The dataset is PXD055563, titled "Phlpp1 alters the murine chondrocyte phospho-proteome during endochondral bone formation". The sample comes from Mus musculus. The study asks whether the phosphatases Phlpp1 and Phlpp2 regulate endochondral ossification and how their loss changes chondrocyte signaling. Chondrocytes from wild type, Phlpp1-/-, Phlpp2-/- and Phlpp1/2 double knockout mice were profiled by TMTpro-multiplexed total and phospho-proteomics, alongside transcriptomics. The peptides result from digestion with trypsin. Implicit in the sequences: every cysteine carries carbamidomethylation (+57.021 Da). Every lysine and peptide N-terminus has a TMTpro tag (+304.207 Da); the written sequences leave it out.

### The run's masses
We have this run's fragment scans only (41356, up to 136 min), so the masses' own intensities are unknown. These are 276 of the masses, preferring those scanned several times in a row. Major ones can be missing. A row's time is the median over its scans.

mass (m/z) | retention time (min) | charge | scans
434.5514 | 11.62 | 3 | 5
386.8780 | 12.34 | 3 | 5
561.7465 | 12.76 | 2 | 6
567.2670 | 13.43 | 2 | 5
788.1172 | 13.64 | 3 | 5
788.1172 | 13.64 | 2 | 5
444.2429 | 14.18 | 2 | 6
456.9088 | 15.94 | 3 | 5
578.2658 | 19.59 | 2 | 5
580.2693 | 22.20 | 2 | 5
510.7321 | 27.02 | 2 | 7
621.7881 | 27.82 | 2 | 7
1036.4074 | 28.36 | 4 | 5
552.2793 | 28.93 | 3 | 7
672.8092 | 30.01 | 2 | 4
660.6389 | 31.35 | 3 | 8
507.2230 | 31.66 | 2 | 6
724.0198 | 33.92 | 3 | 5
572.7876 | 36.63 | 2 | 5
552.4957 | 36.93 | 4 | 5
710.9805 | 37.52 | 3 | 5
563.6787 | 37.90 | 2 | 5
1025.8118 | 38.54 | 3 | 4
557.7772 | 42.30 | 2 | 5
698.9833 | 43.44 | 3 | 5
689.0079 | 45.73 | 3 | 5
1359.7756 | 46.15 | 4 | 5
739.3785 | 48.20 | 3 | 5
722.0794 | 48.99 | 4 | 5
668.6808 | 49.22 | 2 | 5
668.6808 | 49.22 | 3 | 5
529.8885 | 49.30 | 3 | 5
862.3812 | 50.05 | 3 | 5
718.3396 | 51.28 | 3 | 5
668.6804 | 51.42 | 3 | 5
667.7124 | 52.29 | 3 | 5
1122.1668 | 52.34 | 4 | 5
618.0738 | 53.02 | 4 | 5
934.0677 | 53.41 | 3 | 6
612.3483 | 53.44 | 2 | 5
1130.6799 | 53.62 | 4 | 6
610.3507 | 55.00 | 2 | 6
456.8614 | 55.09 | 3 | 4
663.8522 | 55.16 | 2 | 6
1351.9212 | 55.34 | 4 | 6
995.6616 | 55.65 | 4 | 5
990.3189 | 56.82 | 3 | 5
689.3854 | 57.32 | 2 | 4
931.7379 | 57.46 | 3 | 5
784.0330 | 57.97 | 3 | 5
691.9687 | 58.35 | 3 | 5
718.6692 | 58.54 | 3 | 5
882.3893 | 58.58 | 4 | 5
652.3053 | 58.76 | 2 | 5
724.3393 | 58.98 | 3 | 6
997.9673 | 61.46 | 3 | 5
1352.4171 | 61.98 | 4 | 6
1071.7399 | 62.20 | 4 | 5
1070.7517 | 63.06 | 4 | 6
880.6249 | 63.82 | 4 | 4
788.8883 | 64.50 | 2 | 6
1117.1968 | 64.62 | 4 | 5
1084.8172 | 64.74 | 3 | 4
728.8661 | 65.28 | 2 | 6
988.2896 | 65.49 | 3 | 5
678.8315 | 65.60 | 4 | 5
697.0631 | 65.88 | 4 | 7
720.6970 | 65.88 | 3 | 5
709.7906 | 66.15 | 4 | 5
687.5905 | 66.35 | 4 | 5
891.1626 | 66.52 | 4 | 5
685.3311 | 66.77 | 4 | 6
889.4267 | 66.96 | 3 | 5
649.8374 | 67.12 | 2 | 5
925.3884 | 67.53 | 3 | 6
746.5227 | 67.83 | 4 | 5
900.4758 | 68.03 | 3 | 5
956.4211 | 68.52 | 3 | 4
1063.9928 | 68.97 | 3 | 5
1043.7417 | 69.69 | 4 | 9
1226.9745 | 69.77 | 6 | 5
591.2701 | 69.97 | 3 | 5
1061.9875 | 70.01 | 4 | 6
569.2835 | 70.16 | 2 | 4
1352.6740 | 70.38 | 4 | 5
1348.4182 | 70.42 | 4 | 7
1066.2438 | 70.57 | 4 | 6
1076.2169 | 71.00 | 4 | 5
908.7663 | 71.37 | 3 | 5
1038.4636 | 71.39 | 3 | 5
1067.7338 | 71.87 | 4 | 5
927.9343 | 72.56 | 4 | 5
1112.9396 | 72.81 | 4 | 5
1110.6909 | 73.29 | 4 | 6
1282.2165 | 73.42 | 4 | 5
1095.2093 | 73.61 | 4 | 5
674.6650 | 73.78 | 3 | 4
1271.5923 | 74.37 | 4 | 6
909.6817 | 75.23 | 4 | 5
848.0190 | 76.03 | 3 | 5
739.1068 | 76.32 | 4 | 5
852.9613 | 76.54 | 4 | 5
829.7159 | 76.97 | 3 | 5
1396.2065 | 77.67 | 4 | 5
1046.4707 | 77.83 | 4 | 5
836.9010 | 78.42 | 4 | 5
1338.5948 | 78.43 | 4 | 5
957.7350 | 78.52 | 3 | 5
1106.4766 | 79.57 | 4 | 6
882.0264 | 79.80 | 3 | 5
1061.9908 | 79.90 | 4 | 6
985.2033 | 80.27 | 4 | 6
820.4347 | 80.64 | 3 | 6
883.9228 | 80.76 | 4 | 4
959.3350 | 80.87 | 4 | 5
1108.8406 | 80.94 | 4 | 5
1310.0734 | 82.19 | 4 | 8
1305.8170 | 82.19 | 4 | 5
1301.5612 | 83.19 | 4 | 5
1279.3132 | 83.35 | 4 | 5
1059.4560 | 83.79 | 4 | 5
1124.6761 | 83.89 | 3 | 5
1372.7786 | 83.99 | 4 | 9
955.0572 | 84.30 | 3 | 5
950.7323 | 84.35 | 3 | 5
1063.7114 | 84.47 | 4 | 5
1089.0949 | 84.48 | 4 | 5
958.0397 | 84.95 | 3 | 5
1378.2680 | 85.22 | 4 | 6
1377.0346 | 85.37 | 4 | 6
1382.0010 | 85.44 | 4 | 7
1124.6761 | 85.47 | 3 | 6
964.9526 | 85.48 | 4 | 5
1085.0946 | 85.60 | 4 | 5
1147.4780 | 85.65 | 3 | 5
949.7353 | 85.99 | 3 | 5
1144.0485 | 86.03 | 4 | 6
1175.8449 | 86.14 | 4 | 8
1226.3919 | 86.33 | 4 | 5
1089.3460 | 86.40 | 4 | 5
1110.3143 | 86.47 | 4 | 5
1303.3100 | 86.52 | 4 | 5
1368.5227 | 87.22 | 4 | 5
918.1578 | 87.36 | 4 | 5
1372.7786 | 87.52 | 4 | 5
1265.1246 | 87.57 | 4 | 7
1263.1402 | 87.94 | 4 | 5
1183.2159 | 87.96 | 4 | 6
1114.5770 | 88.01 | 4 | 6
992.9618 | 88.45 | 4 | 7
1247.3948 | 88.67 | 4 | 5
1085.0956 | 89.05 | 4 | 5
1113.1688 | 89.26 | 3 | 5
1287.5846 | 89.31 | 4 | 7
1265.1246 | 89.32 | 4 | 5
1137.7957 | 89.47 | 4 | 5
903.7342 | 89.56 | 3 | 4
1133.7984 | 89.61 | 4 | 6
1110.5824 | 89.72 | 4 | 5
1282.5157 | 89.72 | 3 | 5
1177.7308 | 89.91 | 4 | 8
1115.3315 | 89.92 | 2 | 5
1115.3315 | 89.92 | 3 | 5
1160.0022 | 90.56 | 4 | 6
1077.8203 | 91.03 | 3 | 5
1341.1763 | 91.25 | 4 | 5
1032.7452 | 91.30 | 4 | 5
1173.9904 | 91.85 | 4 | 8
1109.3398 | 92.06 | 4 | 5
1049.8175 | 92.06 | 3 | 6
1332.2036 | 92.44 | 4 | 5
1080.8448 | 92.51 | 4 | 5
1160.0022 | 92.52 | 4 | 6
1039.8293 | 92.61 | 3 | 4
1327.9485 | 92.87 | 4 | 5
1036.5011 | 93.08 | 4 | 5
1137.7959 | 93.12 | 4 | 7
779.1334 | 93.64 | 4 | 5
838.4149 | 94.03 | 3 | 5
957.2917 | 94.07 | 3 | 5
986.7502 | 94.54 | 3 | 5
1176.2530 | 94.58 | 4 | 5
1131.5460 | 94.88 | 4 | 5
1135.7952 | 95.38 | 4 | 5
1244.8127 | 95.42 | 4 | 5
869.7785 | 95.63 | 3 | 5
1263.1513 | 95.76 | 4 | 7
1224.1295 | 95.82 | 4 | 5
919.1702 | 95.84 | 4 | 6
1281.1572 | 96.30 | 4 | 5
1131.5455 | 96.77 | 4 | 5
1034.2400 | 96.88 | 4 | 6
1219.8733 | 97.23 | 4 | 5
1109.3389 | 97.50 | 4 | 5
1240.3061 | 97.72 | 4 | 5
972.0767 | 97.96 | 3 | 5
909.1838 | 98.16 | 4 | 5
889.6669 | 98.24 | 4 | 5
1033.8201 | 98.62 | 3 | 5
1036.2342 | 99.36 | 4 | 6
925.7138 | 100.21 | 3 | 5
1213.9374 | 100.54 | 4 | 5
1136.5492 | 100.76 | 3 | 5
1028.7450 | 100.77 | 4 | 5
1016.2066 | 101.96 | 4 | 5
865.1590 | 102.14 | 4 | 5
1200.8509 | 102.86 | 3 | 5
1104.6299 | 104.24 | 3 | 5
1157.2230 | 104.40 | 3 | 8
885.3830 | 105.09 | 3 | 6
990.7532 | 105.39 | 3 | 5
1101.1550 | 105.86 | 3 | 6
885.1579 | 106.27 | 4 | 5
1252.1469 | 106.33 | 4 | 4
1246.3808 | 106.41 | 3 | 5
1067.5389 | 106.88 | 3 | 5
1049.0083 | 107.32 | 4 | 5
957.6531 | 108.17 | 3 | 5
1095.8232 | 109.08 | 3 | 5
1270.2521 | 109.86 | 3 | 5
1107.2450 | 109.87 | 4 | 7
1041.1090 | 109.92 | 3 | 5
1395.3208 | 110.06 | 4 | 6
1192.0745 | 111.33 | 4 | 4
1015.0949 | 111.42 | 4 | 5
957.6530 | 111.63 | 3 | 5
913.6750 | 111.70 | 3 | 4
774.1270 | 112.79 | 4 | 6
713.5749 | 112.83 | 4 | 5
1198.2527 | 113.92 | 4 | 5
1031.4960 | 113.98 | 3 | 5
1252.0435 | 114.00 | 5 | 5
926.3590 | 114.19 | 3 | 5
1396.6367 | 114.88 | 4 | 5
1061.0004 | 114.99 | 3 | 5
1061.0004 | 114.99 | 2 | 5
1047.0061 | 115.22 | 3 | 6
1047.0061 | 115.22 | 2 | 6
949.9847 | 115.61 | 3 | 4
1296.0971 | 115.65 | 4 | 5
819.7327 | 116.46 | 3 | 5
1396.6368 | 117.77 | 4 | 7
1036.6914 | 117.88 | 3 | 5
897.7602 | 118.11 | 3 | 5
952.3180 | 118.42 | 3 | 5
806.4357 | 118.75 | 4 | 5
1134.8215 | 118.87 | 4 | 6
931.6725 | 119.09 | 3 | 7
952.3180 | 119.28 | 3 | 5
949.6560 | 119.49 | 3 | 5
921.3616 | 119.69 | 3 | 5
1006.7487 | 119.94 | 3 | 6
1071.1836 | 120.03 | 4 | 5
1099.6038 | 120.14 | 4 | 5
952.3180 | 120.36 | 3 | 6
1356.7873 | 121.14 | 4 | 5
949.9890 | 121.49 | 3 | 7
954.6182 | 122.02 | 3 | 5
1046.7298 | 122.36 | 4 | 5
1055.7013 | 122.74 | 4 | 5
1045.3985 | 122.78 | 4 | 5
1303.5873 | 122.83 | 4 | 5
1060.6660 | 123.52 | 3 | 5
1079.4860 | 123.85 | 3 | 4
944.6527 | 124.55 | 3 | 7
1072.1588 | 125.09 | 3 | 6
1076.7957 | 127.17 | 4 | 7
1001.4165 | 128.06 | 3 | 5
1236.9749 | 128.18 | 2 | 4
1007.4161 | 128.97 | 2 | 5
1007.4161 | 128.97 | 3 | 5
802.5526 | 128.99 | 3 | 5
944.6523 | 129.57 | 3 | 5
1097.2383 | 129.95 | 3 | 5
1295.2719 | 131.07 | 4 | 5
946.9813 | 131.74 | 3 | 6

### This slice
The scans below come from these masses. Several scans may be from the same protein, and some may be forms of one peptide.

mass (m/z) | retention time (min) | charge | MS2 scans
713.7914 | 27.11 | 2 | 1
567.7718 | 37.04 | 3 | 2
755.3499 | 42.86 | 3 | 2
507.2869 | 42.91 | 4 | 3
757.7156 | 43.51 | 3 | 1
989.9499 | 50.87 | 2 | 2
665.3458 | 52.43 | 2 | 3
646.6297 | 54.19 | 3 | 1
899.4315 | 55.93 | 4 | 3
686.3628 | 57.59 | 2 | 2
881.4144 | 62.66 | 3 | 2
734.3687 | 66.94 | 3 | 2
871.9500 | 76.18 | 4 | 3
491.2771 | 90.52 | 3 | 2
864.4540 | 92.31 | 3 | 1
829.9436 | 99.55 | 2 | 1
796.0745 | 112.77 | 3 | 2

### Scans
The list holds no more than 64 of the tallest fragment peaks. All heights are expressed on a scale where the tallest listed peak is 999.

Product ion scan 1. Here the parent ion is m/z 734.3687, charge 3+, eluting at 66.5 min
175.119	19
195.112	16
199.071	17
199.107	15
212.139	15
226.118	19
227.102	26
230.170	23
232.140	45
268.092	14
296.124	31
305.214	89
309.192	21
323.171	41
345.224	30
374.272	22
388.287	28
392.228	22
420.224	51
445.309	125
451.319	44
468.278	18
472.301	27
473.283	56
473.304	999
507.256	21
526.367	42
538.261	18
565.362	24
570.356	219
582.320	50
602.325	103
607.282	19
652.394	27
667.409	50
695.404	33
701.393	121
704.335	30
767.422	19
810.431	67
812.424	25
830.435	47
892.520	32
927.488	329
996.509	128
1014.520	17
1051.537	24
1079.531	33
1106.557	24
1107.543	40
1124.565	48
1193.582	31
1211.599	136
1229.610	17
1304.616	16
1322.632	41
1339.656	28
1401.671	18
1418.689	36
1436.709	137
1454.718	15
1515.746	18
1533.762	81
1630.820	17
Possible sequences:
- PAPPPQSQS(+79.97)PEVEQLGR (more likely than not, 75%)
- PAPPPQS(+79.97)QSPEVEQLGR (less likely, 25%)
Positional isomers that this scan does not fully resolve.
Protein: Nuclear pore complex protein Nup98-Nup96 (Nup98, Q6PFD9)
Peak identities (top candidate):
- y1, 175.119
- int. PP, 195.112
- int. PE-CO, 199.107
- int. PQ, 226.118
- int. PE, 227.102
- y2, 232.140
- tag ion, 305.214
- int. PPQ, 323.171
- y3, 345.224
- a1, 374.272
- int. PPPQ, 420.224
- a2, 445.309
- y4, 473.283
- b2, 473.304
- int. PPPQS, 507.256
- int. PPQSQ, 538.261
- b3, 570.356
- y5, 602.325
- b4, 667.409
- y6, 701.393
- y7-H2O, 812.424
- y7, 830.435
- b6, 892.520
- y8, 927.488
- y9-H3PO4, 996.509
- y10-H3PO4, 1124.565
- y11-H3PO4, 1211.599
- y12-H3PO4, 1339.656
- y13-H3PO4, 1436.709
- y14-H3PO4, 1533.762

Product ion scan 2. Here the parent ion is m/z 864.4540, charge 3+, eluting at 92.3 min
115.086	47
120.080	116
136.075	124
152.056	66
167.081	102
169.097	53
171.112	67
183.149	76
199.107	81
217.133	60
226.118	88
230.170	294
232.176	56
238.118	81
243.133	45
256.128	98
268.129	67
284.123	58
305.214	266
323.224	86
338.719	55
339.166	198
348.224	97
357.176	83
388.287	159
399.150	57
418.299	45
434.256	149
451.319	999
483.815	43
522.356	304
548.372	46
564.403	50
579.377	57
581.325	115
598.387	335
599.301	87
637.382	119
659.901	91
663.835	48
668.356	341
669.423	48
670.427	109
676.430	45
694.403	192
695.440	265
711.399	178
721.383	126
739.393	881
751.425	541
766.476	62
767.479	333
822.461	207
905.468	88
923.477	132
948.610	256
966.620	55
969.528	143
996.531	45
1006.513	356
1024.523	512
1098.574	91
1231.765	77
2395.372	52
Possible sequences:
- EFSAPSTPTGTLEFAGGDAK (almost certain, 99%)
Protein: AHNAK nucleoprotein (Ahnak, E9Q616)
Peak identities:
- F immonium, 120.080
- int. AP, 169.097
- int. TP-CO, 171.112
- int. TP, 199.107
- int. SAP-H2O, 238.118
- int. LE, 243.133
- int. SAP, 256.128
- tag ion, 305.214
- int. APST, 357.176
- b1, 434.256
- y1, 451.319
- y2, 522.356
- b2, 581.325
- int. PTGTLE, 599.301
- y3, 637.382
- b3, 668.356
- y4, 694.403
- a4, 711.399
- b4-H2O, 721.383
- b4, 739.393
- y5, 751.425
- y6, 822.461
- b6-H2O, 905.468
- b6, 923.477
- y7, 969.528
- a7, 996.531
- b7-H2O, 1006.513
- b7, 1024.523
- y8, 1098.574

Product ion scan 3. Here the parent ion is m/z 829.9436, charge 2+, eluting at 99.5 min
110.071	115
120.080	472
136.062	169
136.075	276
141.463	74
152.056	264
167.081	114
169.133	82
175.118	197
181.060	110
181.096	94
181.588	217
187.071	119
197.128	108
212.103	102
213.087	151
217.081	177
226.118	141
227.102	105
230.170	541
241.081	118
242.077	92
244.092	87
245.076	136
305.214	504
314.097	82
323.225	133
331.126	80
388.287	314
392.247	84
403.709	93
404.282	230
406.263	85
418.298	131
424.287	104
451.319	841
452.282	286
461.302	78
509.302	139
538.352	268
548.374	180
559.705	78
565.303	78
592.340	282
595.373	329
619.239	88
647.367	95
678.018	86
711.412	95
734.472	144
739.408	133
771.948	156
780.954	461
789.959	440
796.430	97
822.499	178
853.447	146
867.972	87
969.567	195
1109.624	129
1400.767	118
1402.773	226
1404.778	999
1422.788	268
Possible sequences:
- FGT(+79.97)FGGLGSK (almost certain, 99%)
Protein: AHNAK nucleoprotein (Ahnak, E9Q616)
Peak identities:
- F immonium, 120.080
- tag ion, 305.214
- a1, 424.287
- y1, 451.319
- b1, 452.282
- b2, 509.302
- y2, 538.352
- b3-H3PO4, 592.340
- y3, 595.373
- b4-H3PO4, 739.408
- parent-H3PO4²⁺, 780.954
- b5-H3PO4, 796.430
- y6, 822.499
- b6-H3PO4, 853.447
- y7, 969.567
- y9-H3PO4, 1109.624

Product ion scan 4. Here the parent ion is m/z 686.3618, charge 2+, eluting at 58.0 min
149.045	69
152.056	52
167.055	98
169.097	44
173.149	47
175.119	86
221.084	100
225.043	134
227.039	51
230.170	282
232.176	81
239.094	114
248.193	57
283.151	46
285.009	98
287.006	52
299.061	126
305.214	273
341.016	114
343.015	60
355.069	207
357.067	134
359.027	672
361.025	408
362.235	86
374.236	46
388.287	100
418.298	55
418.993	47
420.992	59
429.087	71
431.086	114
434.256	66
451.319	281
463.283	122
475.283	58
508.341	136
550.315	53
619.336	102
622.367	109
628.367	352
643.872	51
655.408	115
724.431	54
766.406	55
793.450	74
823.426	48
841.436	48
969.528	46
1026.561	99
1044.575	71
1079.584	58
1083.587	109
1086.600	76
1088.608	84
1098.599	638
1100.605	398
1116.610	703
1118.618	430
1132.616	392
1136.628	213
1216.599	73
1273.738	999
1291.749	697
Possible sequences:
- GTSS(+79.97)FGK (highly likely, 90%)
Protein: Large ribosomal subunit protein eL37 (Rpl37, Q9D823)
Peak identities:
- tag ion, 305.214
- b1, 362.235
- y1, 451.319
- b2, 463.283
- y2, 508.341
- b3, 550.315
- b4-H3PO4, 619.336
- y3, 655.408
- y4-H3PO4, 724.431
- b5-H3PO4, 766.406
- b6-H3PO4, 823.426

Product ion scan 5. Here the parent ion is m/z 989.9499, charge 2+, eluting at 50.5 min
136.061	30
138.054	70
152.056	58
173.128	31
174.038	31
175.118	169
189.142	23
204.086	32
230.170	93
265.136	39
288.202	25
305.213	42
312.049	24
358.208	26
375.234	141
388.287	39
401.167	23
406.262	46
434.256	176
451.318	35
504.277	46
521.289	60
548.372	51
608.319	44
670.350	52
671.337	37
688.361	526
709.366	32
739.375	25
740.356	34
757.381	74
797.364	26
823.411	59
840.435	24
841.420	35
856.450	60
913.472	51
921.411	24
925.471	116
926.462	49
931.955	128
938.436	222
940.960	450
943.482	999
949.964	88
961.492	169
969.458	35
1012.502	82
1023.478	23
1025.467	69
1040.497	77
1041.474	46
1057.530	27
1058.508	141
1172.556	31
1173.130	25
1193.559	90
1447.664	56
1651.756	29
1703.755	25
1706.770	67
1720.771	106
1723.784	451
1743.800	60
Possible sequences:
- ESSTNN(+0.98)S(+79.97)VSPSESLR (highly likely, 90%)
Protein: Transducin-like enhancer protein 3 (Tle3, Q08122)
Peak identities:
- y1, 175.118
- y2, 288.202
- tag ion, 305.213
- y3-NH3, 358.208
- y3, 375.234
- int. SPSE, 401.167
- a1, 406.262
- b1, 434.256
- y4, 504.277
- b2, 521.289
- b3, 608.319
- y6-H2O, 670.350
- y6-NH3, 671.337
- y6, 688.361
- b4, 709.366
- y7-H2O, 757.381
- b5, 823.411
- y8-H2O, 856.450
- b6-NH3, 921.411
- b6, 938.436
- parent-H3PO4²⁺, 940.960
- y9-H3PO4, 943.482
- y10-H3PO4, 1058.508
- y11-H3PO4, 1172.556
- b9-H3PO4, 1193.559
- y14-H3PO4, 1447.664

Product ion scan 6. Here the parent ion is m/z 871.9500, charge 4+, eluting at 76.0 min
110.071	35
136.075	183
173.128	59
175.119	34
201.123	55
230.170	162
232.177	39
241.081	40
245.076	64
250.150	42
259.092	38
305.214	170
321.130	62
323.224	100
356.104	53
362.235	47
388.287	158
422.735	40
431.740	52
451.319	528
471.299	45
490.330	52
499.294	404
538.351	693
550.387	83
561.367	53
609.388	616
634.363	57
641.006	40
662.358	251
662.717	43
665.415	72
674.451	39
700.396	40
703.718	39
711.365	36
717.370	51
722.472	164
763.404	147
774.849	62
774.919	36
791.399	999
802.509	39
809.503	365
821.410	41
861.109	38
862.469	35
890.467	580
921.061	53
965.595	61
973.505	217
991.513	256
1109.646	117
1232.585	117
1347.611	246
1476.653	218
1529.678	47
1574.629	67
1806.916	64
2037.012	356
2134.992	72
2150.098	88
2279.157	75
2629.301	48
Possible sequences:
- GHYEVTGS(+79.97)DDEAGKLQGSGVSLASK (almost certain, 98%)
Protein: AHNAK nucleoprotein (Ahnak, E9Q616)
Peak identities:
- H immonium, 110.071
- Y immonium, 136.075
- int. VT-CO, 173.128
- int. VT, 201.123
- int. DE, 245.076
- b2²⁺, 250.150
- tag ion, 305.214
- b1, 362.235
- y1, 451.319
- a2, 471.299
- int. GK, 490.330
- b2, 499.294
- y2, 538.351
- int. AGK, 561.367
- y3, 609.388
- a3, 634.363
- b3, 662.358
- int. KLQ, 674.451
- y4, 722.472
- a4, 763.404
- b4, 791.399
- y5, 809.503
- a5, 862.469
- b5, 890.467
- y7, 965.595
- b6-H2O, 973.505
- b6, 991.513
- y9, 1109.646
- b9-H3PO4, 1232.585
- b10-H3PO4, 1347.611
- b11-H3PO4, 1476.653
- b11, 1574.629
- b14-H3PO4, 2037.012
- b14, 2134.992
- b15-H3PO4, 2150.098

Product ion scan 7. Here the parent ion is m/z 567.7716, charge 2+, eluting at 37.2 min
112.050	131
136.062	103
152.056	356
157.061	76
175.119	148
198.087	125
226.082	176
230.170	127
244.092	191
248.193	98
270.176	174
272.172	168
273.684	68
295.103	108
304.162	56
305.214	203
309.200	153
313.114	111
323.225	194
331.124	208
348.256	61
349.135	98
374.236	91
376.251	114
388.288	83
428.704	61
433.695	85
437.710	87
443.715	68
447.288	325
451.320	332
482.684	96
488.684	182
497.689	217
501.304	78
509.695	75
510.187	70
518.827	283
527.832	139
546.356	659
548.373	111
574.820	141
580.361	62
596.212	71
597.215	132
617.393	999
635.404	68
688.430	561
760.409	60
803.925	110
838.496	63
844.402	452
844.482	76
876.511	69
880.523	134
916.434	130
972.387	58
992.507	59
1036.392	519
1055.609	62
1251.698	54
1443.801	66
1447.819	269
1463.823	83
Possible sequences:
- AAVAASSS(+79.97)S (about even, 40%)
- AAVAASS(+79.97)SS (less likely, 30%)
- AAVAASSSS(+79.97) (less likely, 25%)
- AAVAAS(+79.97)SSS (less likely, 5%)
Positional isomers that this scan does not fully resolve.
Protein: Large ribosomal subunit protein eL37 (Rpl37, Q9D823) (or a close relative)
Peak identities (top candidate):
- tag ion, 305.214
- a1, 348.256
- y4-H3PO4, 349.135
- b1, 376.251
- b2, 447.288
- b3, 546.356
- b4, 617.393
- b5, 688.430
- b7-H2O, 844.482

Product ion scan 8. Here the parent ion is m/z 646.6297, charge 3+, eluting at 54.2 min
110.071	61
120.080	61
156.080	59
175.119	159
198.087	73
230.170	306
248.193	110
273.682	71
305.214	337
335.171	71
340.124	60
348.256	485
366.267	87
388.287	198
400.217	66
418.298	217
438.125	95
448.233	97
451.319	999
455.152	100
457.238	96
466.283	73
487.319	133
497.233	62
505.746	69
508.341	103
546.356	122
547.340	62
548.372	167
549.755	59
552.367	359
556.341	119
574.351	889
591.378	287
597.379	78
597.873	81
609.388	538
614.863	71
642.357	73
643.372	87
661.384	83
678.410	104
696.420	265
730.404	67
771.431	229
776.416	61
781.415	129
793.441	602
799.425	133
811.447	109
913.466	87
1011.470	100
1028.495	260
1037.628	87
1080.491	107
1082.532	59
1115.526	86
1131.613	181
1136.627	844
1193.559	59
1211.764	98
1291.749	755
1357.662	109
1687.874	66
Possible sequences:
- LS(+79.97)SSS(+79.97)SNDSGTK (less likely, 35%)
- LS(+79.97)SSSS(+79.97)NDSGTK (less likely, 25%)
- LSS(+79.97)SS(+79.97)SNDSGTK (less likely, 10%)
- LSS(+79.97)SSS(+79.97)NDSGTK (less likely, 10%)
Positional isomers that this scan does not fully resolve.
Protein: AHNAK nucleoprotein (Ahnak, E9Q616)
Peak identities (top candidate):
- tag ion, 305.214
- b1, 418.298
- y1, 451.319
- b2-H3PO4, 487.319
- y2, 552.367
- b3-H3PO4, 574.351
- y3-H2O, 591.378
- y3, 609.388
- b4-H3PO4, 661.384
- y4-H2O, 678.410
- y4, 696.420
- y5-H2O, 793.441
- y5, 811.447

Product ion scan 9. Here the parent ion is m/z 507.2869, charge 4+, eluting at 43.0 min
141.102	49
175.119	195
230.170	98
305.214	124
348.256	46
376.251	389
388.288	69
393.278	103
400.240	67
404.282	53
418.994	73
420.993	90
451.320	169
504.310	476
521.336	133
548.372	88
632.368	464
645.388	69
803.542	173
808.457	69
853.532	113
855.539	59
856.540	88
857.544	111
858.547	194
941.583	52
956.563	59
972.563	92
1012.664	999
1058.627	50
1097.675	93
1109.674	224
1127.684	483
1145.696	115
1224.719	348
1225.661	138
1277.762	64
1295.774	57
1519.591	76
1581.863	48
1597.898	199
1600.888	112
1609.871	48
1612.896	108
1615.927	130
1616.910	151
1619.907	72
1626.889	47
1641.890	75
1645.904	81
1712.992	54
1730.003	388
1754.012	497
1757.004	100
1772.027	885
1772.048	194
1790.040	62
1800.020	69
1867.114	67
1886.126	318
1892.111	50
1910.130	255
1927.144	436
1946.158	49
Possible sequences:
- AQQPAPASS(+79.97)PVKR with an M+1 precursor (about even, 40%)
- AQQPAPAS(+79.97)SPVKR with an M+1 precursor (less likely, 10%)
Positional isomers that this scan does not fully resolve.
Protein: Myocardin-related transcription factor A (Mrtfa, Q8K4J6), if the peptide is right
Peak identities (top candidate):
- y1, 175.119
- tag ion, 305.214
- a1, 348.256
- b1, 376.251
- b2, 504.310
- b3, 632.368
- y4, 803.542
- y8-H3PO4, 1127.684
- y8, 1225.661
- y10-H3PO4, 1295.774

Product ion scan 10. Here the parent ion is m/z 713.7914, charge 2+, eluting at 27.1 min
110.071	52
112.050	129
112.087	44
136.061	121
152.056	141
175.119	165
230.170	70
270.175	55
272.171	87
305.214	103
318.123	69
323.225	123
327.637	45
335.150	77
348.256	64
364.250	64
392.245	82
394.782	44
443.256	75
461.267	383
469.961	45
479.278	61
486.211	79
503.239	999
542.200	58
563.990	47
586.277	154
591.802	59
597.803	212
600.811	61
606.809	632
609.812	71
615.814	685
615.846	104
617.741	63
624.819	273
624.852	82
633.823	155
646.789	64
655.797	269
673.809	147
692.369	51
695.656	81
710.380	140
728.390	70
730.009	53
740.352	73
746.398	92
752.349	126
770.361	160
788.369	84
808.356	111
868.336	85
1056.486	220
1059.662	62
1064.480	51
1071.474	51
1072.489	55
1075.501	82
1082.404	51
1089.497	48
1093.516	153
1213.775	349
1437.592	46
Possible sequences:
- SS(+79.97)PST(+79.97)PACR (highly likely, 95%)
Protein: Chromatin assembly factor 1 subunit A (Chaf1a, Q9QWF0)
Peak identities:
- R-NH3 immonium, 112.087
- y1, 175.119
- tag ion, 305.214
- y2-NH3, 318.123
- y2, 335.150
- a1, 364.250
- b1, 392.245
- b2-H3PO4, 461.267
- y4-NH3, 486.211
- y4, 503.239
- y5-H3PO4, 586.277
- y7-H3PO4, 770.361
- y7, 868.336

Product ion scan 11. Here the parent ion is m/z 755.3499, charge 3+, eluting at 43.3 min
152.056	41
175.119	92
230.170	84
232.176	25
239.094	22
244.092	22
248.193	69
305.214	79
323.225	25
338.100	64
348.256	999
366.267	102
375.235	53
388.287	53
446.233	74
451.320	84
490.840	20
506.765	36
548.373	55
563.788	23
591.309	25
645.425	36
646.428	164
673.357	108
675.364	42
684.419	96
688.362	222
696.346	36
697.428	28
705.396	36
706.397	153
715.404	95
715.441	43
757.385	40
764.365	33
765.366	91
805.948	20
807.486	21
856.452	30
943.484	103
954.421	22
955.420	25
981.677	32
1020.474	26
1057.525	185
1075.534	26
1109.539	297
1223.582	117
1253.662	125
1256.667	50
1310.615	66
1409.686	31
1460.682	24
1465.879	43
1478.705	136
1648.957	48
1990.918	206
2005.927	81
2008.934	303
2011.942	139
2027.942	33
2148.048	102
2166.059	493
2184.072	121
Against scan 5, this peptide measures about 285.14 Da heavier. Recurring here: scan 5's y1, y3 and y6.
Possible sequences:
- ERESS(+79.97)TN(+0.98)NSVSPSESLR (about even, 60%)
- ERESSTNNSVS(+79.97)PSESLR with an M+1 precursor (less likely, 5%)
Protein: Transducin-like enhancer protein 3 (Tle3, Q08122), if the peptide is right
Peak identities (top candidate):
- y1, 175.119
- tag ion, 305.214
- y3, 375.235
- y5, 591.309
- y6, 688.362
- b10-H3PO4²⁺, 696.346
- y7-H2O, 757.385
- y8-H2O, 856.452
- y9-H2O, 943.484
- b5-H2O, 955.420
- y10-H2O, 1057.525
- y10, 1075.534
- b11-H3PO4, 1478.705

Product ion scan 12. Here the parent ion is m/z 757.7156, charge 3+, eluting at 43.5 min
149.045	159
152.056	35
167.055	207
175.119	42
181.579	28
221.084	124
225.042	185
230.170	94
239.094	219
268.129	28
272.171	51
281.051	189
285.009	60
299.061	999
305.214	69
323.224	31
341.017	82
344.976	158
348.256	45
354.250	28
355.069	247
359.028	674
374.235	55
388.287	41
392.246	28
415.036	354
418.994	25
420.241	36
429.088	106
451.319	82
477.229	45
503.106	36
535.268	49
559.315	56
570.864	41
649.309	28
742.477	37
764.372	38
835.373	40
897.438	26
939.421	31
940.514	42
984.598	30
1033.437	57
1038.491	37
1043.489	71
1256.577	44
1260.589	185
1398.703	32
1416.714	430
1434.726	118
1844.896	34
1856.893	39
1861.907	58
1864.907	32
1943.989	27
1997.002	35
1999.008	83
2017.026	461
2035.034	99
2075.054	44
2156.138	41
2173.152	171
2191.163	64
Possible sequences:
- DDNADT(+79.97)DQEKK (highly likely, 90%)
Protein: Kinesin-like protein KIF21A (Kif21a, Q9QXL2)
Peak identities:
- tag ion, 305.214
- a1, 392.246
- b1, 420.241
- y1, 451.319
- b2, 535.268
- y4²⁺, 570.864
- b3, 649.309
- b5, 835.373
- b7-H3PO4, 1033.437

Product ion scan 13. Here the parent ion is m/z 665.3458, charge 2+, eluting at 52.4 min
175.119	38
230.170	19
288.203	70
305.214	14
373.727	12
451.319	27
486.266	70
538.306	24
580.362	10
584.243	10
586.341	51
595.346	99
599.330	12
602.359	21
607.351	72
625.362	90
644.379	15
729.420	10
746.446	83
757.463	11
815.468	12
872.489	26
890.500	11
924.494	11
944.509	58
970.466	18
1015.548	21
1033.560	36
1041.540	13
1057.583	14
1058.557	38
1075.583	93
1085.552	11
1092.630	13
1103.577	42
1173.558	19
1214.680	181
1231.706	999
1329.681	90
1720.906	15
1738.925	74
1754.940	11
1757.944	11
Possible sequences:
- GRLDS(+79.97)ELR (highly likely, 90%)
Protein: Keratin, type II cytoskeletal 5 (Krt5, Q922U2) (or a close relative), a common contaminant
Peak identities:
- y1, 175.119
- y2, 288.203
- tag ion, 305.214
- b4²⁺, 373.727
- y4-H3PO4, 486.266
- y4, 584.243
- b4-NH3, 729.420
- b4, 746.446
- b5-H3PO4, 815.468
- b6-H3PO4, 944.509
- parent, 1329.681

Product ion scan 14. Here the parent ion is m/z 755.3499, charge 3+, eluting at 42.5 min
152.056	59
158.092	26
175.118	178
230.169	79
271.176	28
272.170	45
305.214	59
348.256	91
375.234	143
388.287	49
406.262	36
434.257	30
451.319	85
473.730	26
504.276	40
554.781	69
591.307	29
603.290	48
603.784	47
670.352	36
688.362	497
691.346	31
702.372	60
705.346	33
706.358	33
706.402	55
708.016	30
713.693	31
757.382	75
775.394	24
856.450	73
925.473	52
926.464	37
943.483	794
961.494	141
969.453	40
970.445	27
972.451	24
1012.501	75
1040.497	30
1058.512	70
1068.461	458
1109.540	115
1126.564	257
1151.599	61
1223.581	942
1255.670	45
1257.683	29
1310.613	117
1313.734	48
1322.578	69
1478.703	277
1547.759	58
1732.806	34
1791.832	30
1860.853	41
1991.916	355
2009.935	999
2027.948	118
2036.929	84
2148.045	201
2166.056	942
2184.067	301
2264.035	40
Relative to scan 5, this peptide measures about 285.14 Da heavier. The peaks in common include scan 5's b1, y1, y3, y4 and y6. Shifted by that mass: scan 5's b6 to 1223.581 (b8 here).
Possible sequences:
- ERESSTNN(+0.98)S(+79.97)VSPSESLR (highly likely, 90%)
Protein: Transducin-like enhancer protein 3 (Tle3, Q08122)
Peak identities:
- y1-NH3, 158.092
- y1, 175.118
- y2-NH3, 271.176
- tag ion, 305.214
- y3, 375.234
- a1, 406.262
- b1, 434.257
- y4, 504.276
- b7²⁺, 554.781
- y5, 591.307
- b8-H2O²⁺, 603.290
- b8-NH3²⁺, 603.784
- y6-H2O, 670.352
- y6, 688.362
- b3-NH3, 702.372
- y7-H2O, 757.382
- y7, 775.394
- y8-H2O, 856.450
- y9-H3PO4, 943.483
- y10-H3PO4, 1058.512
- b8, 1223.581
- b11-H3PO4, 1478.703
- y16-H3PO4, 1732.806
- b14-H3PO4, 1791.832
- parent, 2264.035

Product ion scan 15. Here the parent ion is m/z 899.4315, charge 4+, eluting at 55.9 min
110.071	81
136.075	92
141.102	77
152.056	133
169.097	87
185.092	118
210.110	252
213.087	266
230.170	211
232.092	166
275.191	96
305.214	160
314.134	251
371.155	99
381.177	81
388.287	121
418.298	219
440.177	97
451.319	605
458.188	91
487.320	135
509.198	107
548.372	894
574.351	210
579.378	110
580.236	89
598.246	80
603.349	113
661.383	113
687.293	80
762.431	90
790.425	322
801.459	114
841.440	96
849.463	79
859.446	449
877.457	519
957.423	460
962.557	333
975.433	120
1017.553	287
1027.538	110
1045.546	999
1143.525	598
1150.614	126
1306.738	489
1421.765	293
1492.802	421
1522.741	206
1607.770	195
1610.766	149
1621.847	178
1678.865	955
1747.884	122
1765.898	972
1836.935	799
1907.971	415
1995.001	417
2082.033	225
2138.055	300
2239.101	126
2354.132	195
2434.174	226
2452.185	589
Possible sequences:
- LS(+79.97)SSESPAPDTGSSAASGEADTSRPGTQQK (about even, 60%)
- LSS(+79.97)SESPAPDTGSSAASGEADTSRPGTQQK (less likely, 20%)
- LSSS(+79.97)ESPAPDTGSSAASGEADTSRPGTQQK (less likely, 15%)
Positional isomers that this scan does not fully resolve.
Protein: Kinesin-like protein KIF21A (Kif21a, Q9QXL2)
Peak identities (top candidate):
- int. PA-CO, 141.102
- int. PA, 169.097
- int. SP, 185.092
- int. PD, 213.087
- int. GSS, 232.092
- tag ion, 305.214
- int. ESP, 314.134
- int. PDTG, 371.155
- int. PAPD, 381.177
- b1, 418.298
- y1, 451.319
- int. PDTGS, 458.188
- b2-H3PO4, 487.320
- b3-H3PO4, 574.351
- y2, 579.378
- y8²⁺, 603.349
- b4-H3PO4, 661.383
- b5-H3PO4, 790.425
- b6-H3PO4, 877.457
- b6-H2O, 957.423
- y6, 962.557
- b6, 975.433
- b8-H3PO4, 1045.546
- b8, 1143.525
- y9, 1306.738
- y10, 1421.765
- y11, 1492.802
- y12, 1621.847
- y13, 1678.865
- y14-H2O, 1747.884
- y14, 1765.898
- y15, 1836.935
- y16, 1907.971
- y17, 1995.001
- y18, 2082.033
- y22-H2O, 2434.174
- y22, 2452.185

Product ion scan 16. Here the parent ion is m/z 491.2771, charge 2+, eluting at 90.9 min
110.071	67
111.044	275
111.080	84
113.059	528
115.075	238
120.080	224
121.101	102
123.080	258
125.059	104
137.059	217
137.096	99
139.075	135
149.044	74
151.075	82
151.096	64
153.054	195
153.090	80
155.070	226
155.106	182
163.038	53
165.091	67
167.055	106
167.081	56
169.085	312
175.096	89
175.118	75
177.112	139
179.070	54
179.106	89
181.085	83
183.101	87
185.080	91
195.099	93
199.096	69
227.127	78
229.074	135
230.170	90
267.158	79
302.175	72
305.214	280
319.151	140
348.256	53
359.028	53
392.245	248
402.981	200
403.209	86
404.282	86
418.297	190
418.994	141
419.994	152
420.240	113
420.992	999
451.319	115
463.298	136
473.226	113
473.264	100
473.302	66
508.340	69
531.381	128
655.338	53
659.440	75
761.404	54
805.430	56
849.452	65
Possible sequences:
- VAGAM(+15.99)GR (highly likely, 85%)
Protein: SUN domain-containing protein 1 (Sun1, Q9D666)
Peak identities:
- y1, 175.118
- tag ion, 305.214
- b1, 404.282

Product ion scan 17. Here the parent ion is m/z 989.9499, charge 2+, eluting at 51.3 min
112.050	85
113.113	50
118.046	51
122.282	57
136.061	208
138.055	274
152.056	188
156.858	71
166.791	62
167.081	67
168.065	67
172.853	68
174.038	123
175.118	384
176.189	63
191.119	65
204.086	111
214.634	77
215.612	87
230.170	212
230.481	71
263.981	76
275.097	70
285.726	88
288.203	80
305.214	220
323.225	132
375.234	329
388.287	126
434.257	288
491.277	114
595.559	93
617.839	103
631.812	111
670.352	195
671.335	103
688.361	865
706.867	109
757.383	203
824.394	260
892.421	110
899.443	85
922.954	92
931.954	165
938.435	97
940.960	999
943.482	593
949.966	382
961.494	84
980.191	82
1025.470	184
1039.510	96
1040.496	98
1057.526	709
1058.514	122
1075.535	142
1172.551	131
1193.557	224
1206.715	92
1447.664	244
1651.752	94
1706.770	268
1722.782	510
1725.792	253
The same precursor as scan 5. A modification may sit on another residue here, which would move the fragments between the two sites. Recurring here: scan 5's b1, y1, y2, y3 and y6.
Possible sequences:
- ES(+79.97)STN(+0.98)NSVSPSESLR (more likely than not, 75%)
Protein: Transducin-like enhancer protein 3 (Tle3, Q08122), if the peptide is right
Peak identities:
- y1, 175.118
- y2, 288.203
- tag ion, 305.214
- y3, 375.234
- b1, 434.257
- y6-H2O, 670.352
- y6-NH3, 671.335
- y6, 688.361
- y7-H2O, 757.383
- parent-H3PO4²⁺, 940.960
- y9-H2O, 943.482
- y9, 961.494
- y10-H2O, 1057.526
- y10-NH3, 1058.514
- y10, 1075.535
- y11-H2O, 1172.551
- b9-H3PO4, 1193.557
- y14-H3PO4, 1447.664

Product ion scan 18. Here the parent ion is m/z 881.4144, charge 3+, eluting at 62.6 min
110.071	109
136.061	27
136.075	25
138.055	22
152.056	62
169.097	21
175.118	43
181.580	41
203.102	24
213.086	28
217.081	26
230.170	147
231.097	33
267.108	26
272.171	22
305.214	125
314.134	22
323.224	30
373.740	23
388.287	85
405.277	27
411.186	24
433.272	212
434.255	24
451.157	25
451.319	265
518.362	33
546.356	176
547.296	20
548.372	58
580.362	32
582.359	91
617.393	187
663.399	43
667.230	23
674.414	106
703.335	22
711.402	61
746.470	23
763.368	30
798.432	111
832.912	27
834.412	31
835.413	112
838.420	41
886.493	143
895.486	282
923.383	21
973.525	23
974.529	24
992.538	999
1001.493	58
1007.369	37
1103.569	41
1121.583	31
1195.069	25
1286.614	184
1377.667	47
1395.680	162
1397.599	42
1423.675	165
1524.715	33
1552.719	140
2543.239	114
Possible sequences:
- QIAGPDSES(+79.97)DHEPPSEMK (highly likely, 95%)
Protein: Non-SMC condensin I complex, subunit G (Ncapg, E9PWG6)
Peak identities:
- H immonium, 110.071
- int. PD, 213.086
- int. SE, 217.081
- int. HE, 267.108
- tag ion, 305.214
- int. PSE, 314.134
- a1, 405.277
- int. EPPS, 411.186
- b1, 433.272
- y1, 451.319
- a2, 518.362
- b2, 546.356
- y2, 582.359
- b3, 617.393
- b4, 674.414
- y3, 711.402
- y4, 798.432
- b6, 886.493
- y5, 895.486
- b7, 973.525
- y6-H2O, 974.529
- y6, 992.538
- y7-H2O, 1103.569
- y7, 1121.583
- b10-H3PO4, 1286.614
- b11-H3PO4, 1423.675
- b12-H3PO4, 1552.719

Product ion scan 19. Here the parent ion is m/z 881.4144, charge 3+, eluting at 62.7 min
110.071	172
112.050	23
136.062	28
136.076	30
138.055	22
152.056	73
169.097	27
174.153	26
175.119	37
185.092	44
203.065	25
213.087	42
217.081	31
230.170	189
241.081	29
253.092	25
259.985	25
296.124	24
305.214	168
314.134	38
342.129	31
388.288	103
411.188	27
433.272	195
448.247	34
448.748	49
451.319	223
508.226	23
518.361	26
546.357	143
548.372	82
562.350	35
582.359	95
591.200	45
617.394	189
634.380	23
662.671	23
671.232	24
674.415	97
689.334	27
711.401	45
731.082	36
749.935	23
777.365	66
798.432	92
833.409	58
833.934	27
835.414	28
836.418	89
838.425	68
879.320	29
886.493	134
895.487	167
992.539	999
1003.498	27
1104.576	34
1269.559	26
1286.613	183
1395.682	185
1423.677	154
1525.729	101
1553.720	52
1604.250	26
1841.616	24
The same precursor as scan 18 and at about the same time. A modification may sit on another residue here, which would move the fragments between the two sites. The peaks in common include that scan's b4, b6, y1, y2, y3, y4, y5 and y6.
Possible sequences:
- QIAGPDS(+79.97)ESDHEPPSEMK (about even, 55%)
- QIAGPDSES(+79.97)DHEPPSEMK (about even, 45%)
Positional isomers that this scan does not fully resolve.
Protein: Non-SMC condensin I complex, subunit G (Ncapg, E9PWG6)
Peak identities (top candidate):
- H immonium, 110.071
- int. PS, 185.092
- int. SD, 203.065
- int. PD, 213.087
- int. ES, 217.081
- int. DH, 253.092
- int. PSE-H2O, 296.124
- tag ion, 305.214
- int. PSE, 314.134
- int. EPPS, 411.188
- b1, 433.272
- y5²⁺, 448.247
- y1, 451.319
- a2, 518.361
- b2, 546.357
- y2, 582.359
- b3, 617.394
- b4, 674.415
- y3, 711.401
- y4, 798.432
- b6, 886.493
- y5, 895.487
- y6, 992.539
- b9, 1269.559
- b10-H3PO4, 1286.613
- b11-H3PO4, 1423.677

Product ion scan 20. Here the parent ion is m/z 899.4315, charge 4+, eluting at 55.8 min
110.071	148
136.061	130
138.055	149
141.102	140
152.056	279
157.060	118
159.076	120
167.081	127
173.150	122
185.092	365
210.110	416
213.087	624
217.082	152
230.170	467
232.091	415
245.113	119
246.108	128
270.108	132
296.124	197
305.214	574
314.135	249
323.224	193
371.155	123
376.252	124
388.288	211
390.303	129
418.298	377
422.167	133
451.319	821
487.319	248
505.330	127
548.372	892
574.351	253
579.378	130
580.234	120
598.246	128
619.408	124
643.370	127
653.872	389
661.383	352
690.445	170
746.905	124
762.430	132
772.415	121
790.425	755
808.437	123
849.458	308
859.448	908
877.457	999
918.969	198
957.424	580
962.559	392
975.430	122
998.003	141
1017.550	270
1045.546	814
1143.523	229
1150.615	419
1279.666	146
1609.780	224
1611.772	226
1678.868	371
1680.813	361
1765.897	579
Possible sequences:
- LSSSES(+79.97)PAPDTGSSAASGEADTSRPGTQQK (about even, 50%)
- LSS(+79.97)SESPAPDTGSSAASGEADTSRPGTQQK (less likely, 20%)
- LSSS(+79.97)ESPAPDTGSSAASGEADTSRPGTQQK (less likely, 20%)
Positional isomers that this scan does not fully resolve.
Protein: Kinesin-like protein KIF21A (Kif21a, Q9QXL2)
Peak identities (top candidate):
- int. TG, 159.076
- int. PD-CO, 185.092
- int. PD, 213.087
- int. SE, 217.082
- int. GSS, 232.091
- int. TGS, 246.108
- int. PDT-H2O, 296.124
- tag ion, 305.214
- int. PDT, 314.135
- int. PDTG, 371.155
- a1, 390.303
- b1, 418.298
- y1, 451.319
- b2-H2O, 487.319
- b2, 505.330
- b3-H2O, 574.351
- y2, 579.378
- y9²⁺, 653.872
- b4-H2O, 661.383
- y11²⁺, 746.905
- b5-H2O, 790.425
- b5, 808.437
- b6-H3PO4, 877.457
- y15²⁺, 918.969
- b6-H2O, 957.424
- y6, 962.559
- b6, 975.430
- y17²⁺, 998.003
- b8-H3PO4, 1045.546
- b8, 1143.523
- y13, 1678.868
- y14, 1765.897

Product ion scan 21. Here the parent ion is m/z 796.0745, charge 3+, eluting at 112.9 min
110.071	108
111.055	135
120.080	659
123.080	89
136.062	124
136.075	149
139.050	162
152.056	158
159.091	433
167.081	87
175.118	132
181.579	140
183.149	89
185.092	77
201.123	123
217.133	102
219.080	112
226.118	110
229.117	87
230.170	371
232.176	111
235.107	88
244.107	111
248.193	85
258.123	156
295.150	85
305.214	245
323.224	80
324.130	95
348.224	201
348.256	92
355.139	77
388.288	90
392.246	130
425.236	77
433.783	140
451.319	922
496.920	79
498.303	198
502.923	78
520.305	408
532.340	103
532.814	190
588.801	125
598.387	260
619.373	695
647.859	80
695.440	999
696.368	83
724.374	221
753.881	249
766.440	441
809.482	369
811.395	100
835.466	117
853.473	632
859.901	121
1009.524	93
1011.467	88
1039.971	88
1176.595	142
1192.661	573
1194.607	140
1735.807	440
Possible sequences:
- SGAVFSSS(+79.97)QGWVNPFK (more likely than not, 65%)
- SGAVFSS(+79.97)SQGWVNPFK (less likely, 30%)
Positional isomers that this scan does not fully resolve.
Protein: WD repeat and HMG-box DNA-binding protein 1 (Wdhd1, P59328)
Peak identities (top candidate):
- F immonium, 120.080
- W immonium, 159.091
- int. FS, 235.107
- int. GW, 244.107
- tag ion, 305.214
- y3²⁺, 348.224
- b1, 392.246
- y1, 451.319
- b3, 520.305
- y2, 598.387
- b4, 619.373
- y3, 695.440
- b5, 766.440
- y4, 809.482
- b6-H2O, 835.466
- b6, 853.473
- b8-H3PO4, 1009.524
- b10-H3PO4, 1194.607

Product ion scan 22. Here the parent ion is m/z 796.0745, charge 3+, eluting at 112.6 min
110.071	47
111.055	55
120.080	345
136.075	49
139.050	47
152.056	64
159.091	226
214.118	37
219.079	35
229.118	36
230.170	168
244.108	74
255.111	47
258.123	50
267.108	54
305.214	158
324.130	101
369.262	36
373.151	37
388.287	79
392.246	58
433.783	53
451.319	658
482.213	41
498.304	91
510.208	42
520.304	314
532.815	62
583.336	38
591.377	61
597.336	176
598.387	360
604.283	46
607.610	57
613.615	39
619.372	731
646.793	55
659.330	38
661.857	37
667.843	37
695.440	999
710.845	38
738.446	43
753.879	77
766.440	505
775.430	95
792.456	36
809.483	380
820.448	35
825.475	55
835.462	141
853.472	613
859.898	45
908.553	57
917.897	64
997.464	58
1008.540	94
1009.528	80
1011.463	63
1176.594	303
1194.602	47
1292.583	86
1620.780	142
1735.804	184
Possible sequences:
- SGAVFSSS(+79.97)QGWVNPFK (more likely than not, 80%)
- SGAVFSS(+79.97)SQGWVNPFK (less likely, 20%)
Positional isomers that this scan does not fully resolve.
Protein: WD repeat and HMG-box DNA-binding protein 1 (Wdhd1, P59328)
Peak identities (top candidate):
- F immonium, 120.080
- W immonium, 159.091
- int. VN, 214.118
- int. GW, 244.108
- tag ion, 305.214
- b1, 392.246
- y1, 451.319
- b3, 520.304
- a4, 591.377
- y2, 598.387
- b4, 619.372
- y3, 695.440
- a5, 738.446
- b5, 766.440
- y4-NH3, 792.456
- y4, 809.483
- a6, 825.475
- b6-H2O, 835.462
- b6, 853.472
- y5, 908.553
- b8-H3PO4, 1009.528
- b10-H3PO4, 1194.602
- b10, 1292.583
- y11, 1620.780

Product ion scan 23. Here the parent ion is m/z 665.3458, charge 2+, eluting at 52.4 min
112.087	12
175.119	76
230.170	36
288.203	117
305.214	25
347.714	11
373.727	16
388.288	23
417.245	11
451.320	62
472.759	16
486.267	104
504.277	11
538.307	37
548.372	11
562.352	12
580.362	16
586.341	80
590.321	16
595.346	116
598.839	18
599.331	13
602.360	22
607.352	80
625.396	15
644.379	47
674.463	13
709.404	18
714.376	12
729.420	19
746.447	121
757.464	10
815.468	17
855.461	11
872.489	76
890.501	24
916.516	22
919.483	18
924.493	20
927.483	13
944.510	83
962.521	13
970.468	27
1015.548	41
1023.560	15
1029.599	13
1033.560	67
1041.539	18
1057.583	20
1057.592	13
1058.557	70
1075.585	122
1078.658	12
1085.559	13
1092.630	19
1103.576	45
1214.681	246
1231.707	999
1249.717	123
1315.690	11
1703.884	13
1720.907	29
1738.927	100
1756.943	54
The same precursor as scan 13 and at about the same time. Shared peaks include that scan's b4, b4²⁺, y1 and y2.
Possible sequences:
- GRLDS(+79.97)ELR (almost certain, 99%)
Protein: Keratin, type II cytoskeletal 5 (Krt5, Q922U2) (or a close relative), a common contaminant
Peak identities:
- R-NH3 immonium, 112.087
- y1, 175.119
- y2, 288.203
- tag ion, 305.214
- b4²⁺, 373.727
- y3, 417.245
- b6-H3PO4²⁺, 472.759
- y4-H3PO4, 486.267
- y6-H3PO4, 714.376
- b4-NH3, 729.420
- b4, 746.447
- b5-H3PO4, 815.468
- b6-H3PO4, 944.510
- b7-H3PO4, 1057.592

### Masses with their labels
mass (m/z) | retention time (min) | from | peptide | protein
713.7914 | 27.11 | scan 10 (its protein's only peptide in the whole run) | SS(+79.97)PST(+79.97)PACR | Chaf1a (rests on one peptide)
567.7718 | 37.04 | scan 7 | AAVAASSS(+79.97)S (site uncertain) | Rpl37 (or a close relative)
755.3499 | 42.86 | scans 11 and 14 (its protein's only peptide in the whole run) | ERESSTNN(+0.98)S(+79.97)VSPSESLR | Tle3 (rests on one peptide)
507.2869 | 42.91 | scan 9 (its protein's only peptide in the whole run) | AQQPAPASS(+79.97)PVKR with an M+1 precursor (only a guess) | Mrtfa, if the peptide is right (rests on one peptide)
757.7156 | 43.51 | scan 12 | DDNADT(+79.97)DQEKK | Kif21a
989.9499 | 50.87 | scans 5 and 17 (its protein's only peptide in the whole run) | ESSTNN(+0.98)S(+79.97)VSPSESLR | Tle3 (rests on one peptide)
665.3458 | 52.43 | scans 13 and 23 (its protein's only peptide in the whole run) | GRLDS(+79.97)ELR | Krt5 (or a close relative), a contaminant (rests on one peptide)
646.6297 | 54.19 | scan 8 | LS(+79.97)SSS(+79.97)SNDSGTK (site uncertain) | Ahnak
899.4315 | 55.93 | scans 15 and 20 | LS(+79.97)SSESPAPDTGSSAASGEADTSRPGTQQK (site uncertain) | Kif21a
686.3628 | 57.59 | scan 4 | GTSS(+79.97)FGK | Rpl37
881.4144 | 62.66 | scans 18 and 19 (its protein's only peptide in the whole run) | QIAGPDSES(+79.97)DHEPPSEMK | Ncapg (rests on one peptide)
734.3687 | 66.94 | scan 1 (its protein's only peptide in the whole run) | PAPPPQSQS(+79.97)PEVEQLGR (site uncertain) | Nup98 (rests on one peptide)
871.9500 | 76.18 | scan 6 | GHYEVTGS(+79.97)DDEAGKLQGSGVSLASK | Ahnak
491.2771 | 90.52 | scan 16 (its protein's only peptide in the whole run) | VAGAM(+15.99)GR | Sun1 (rests on one peptide)
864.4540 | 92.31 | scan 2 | EFSAPSTPTGTLEFAGGDAK | Ahnak
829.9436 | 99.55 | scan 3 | FGT(+79.97)FGGLGSK | Ahnak
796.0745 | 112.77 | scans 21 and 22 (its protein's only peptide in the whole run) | SGAVFSSS(+79.97)QGWVNPFK (site uncertain) | Wdhd1 (rests on one peptide)

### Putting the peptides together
- Scans 2, 3, 6 and 8: 4 peptides of AHNAK nucleoprotein (Ahnak, E9Q616). These scans cover residues 5561-5580, 5588-5597, 5600-5624 and 5628-5639 of its 5656 residues.
- Scans 4 and 7: 2 peptides of Large ribosomal subunit protein eL37 (Rpl37, Q9D823). These scans cover residues 4-10 and 89-97 of its 97 residues. 1 of the peptides could also come from a close relative.
- Scans 5 and 14: 2 peptides of Transducin-like enhancer protein 3 (Tle3, Q08122). These scans cover residues 193-209 of its 772 residues. Scans 11 and 17 may belong here too.
- Scans 12, 15 and 20: 2 peptides of Kinesin-like protein KIF21A (Kif21a, Q9QXL2). These scans cover residues 576-586 and 854-883 of its 1672 residues.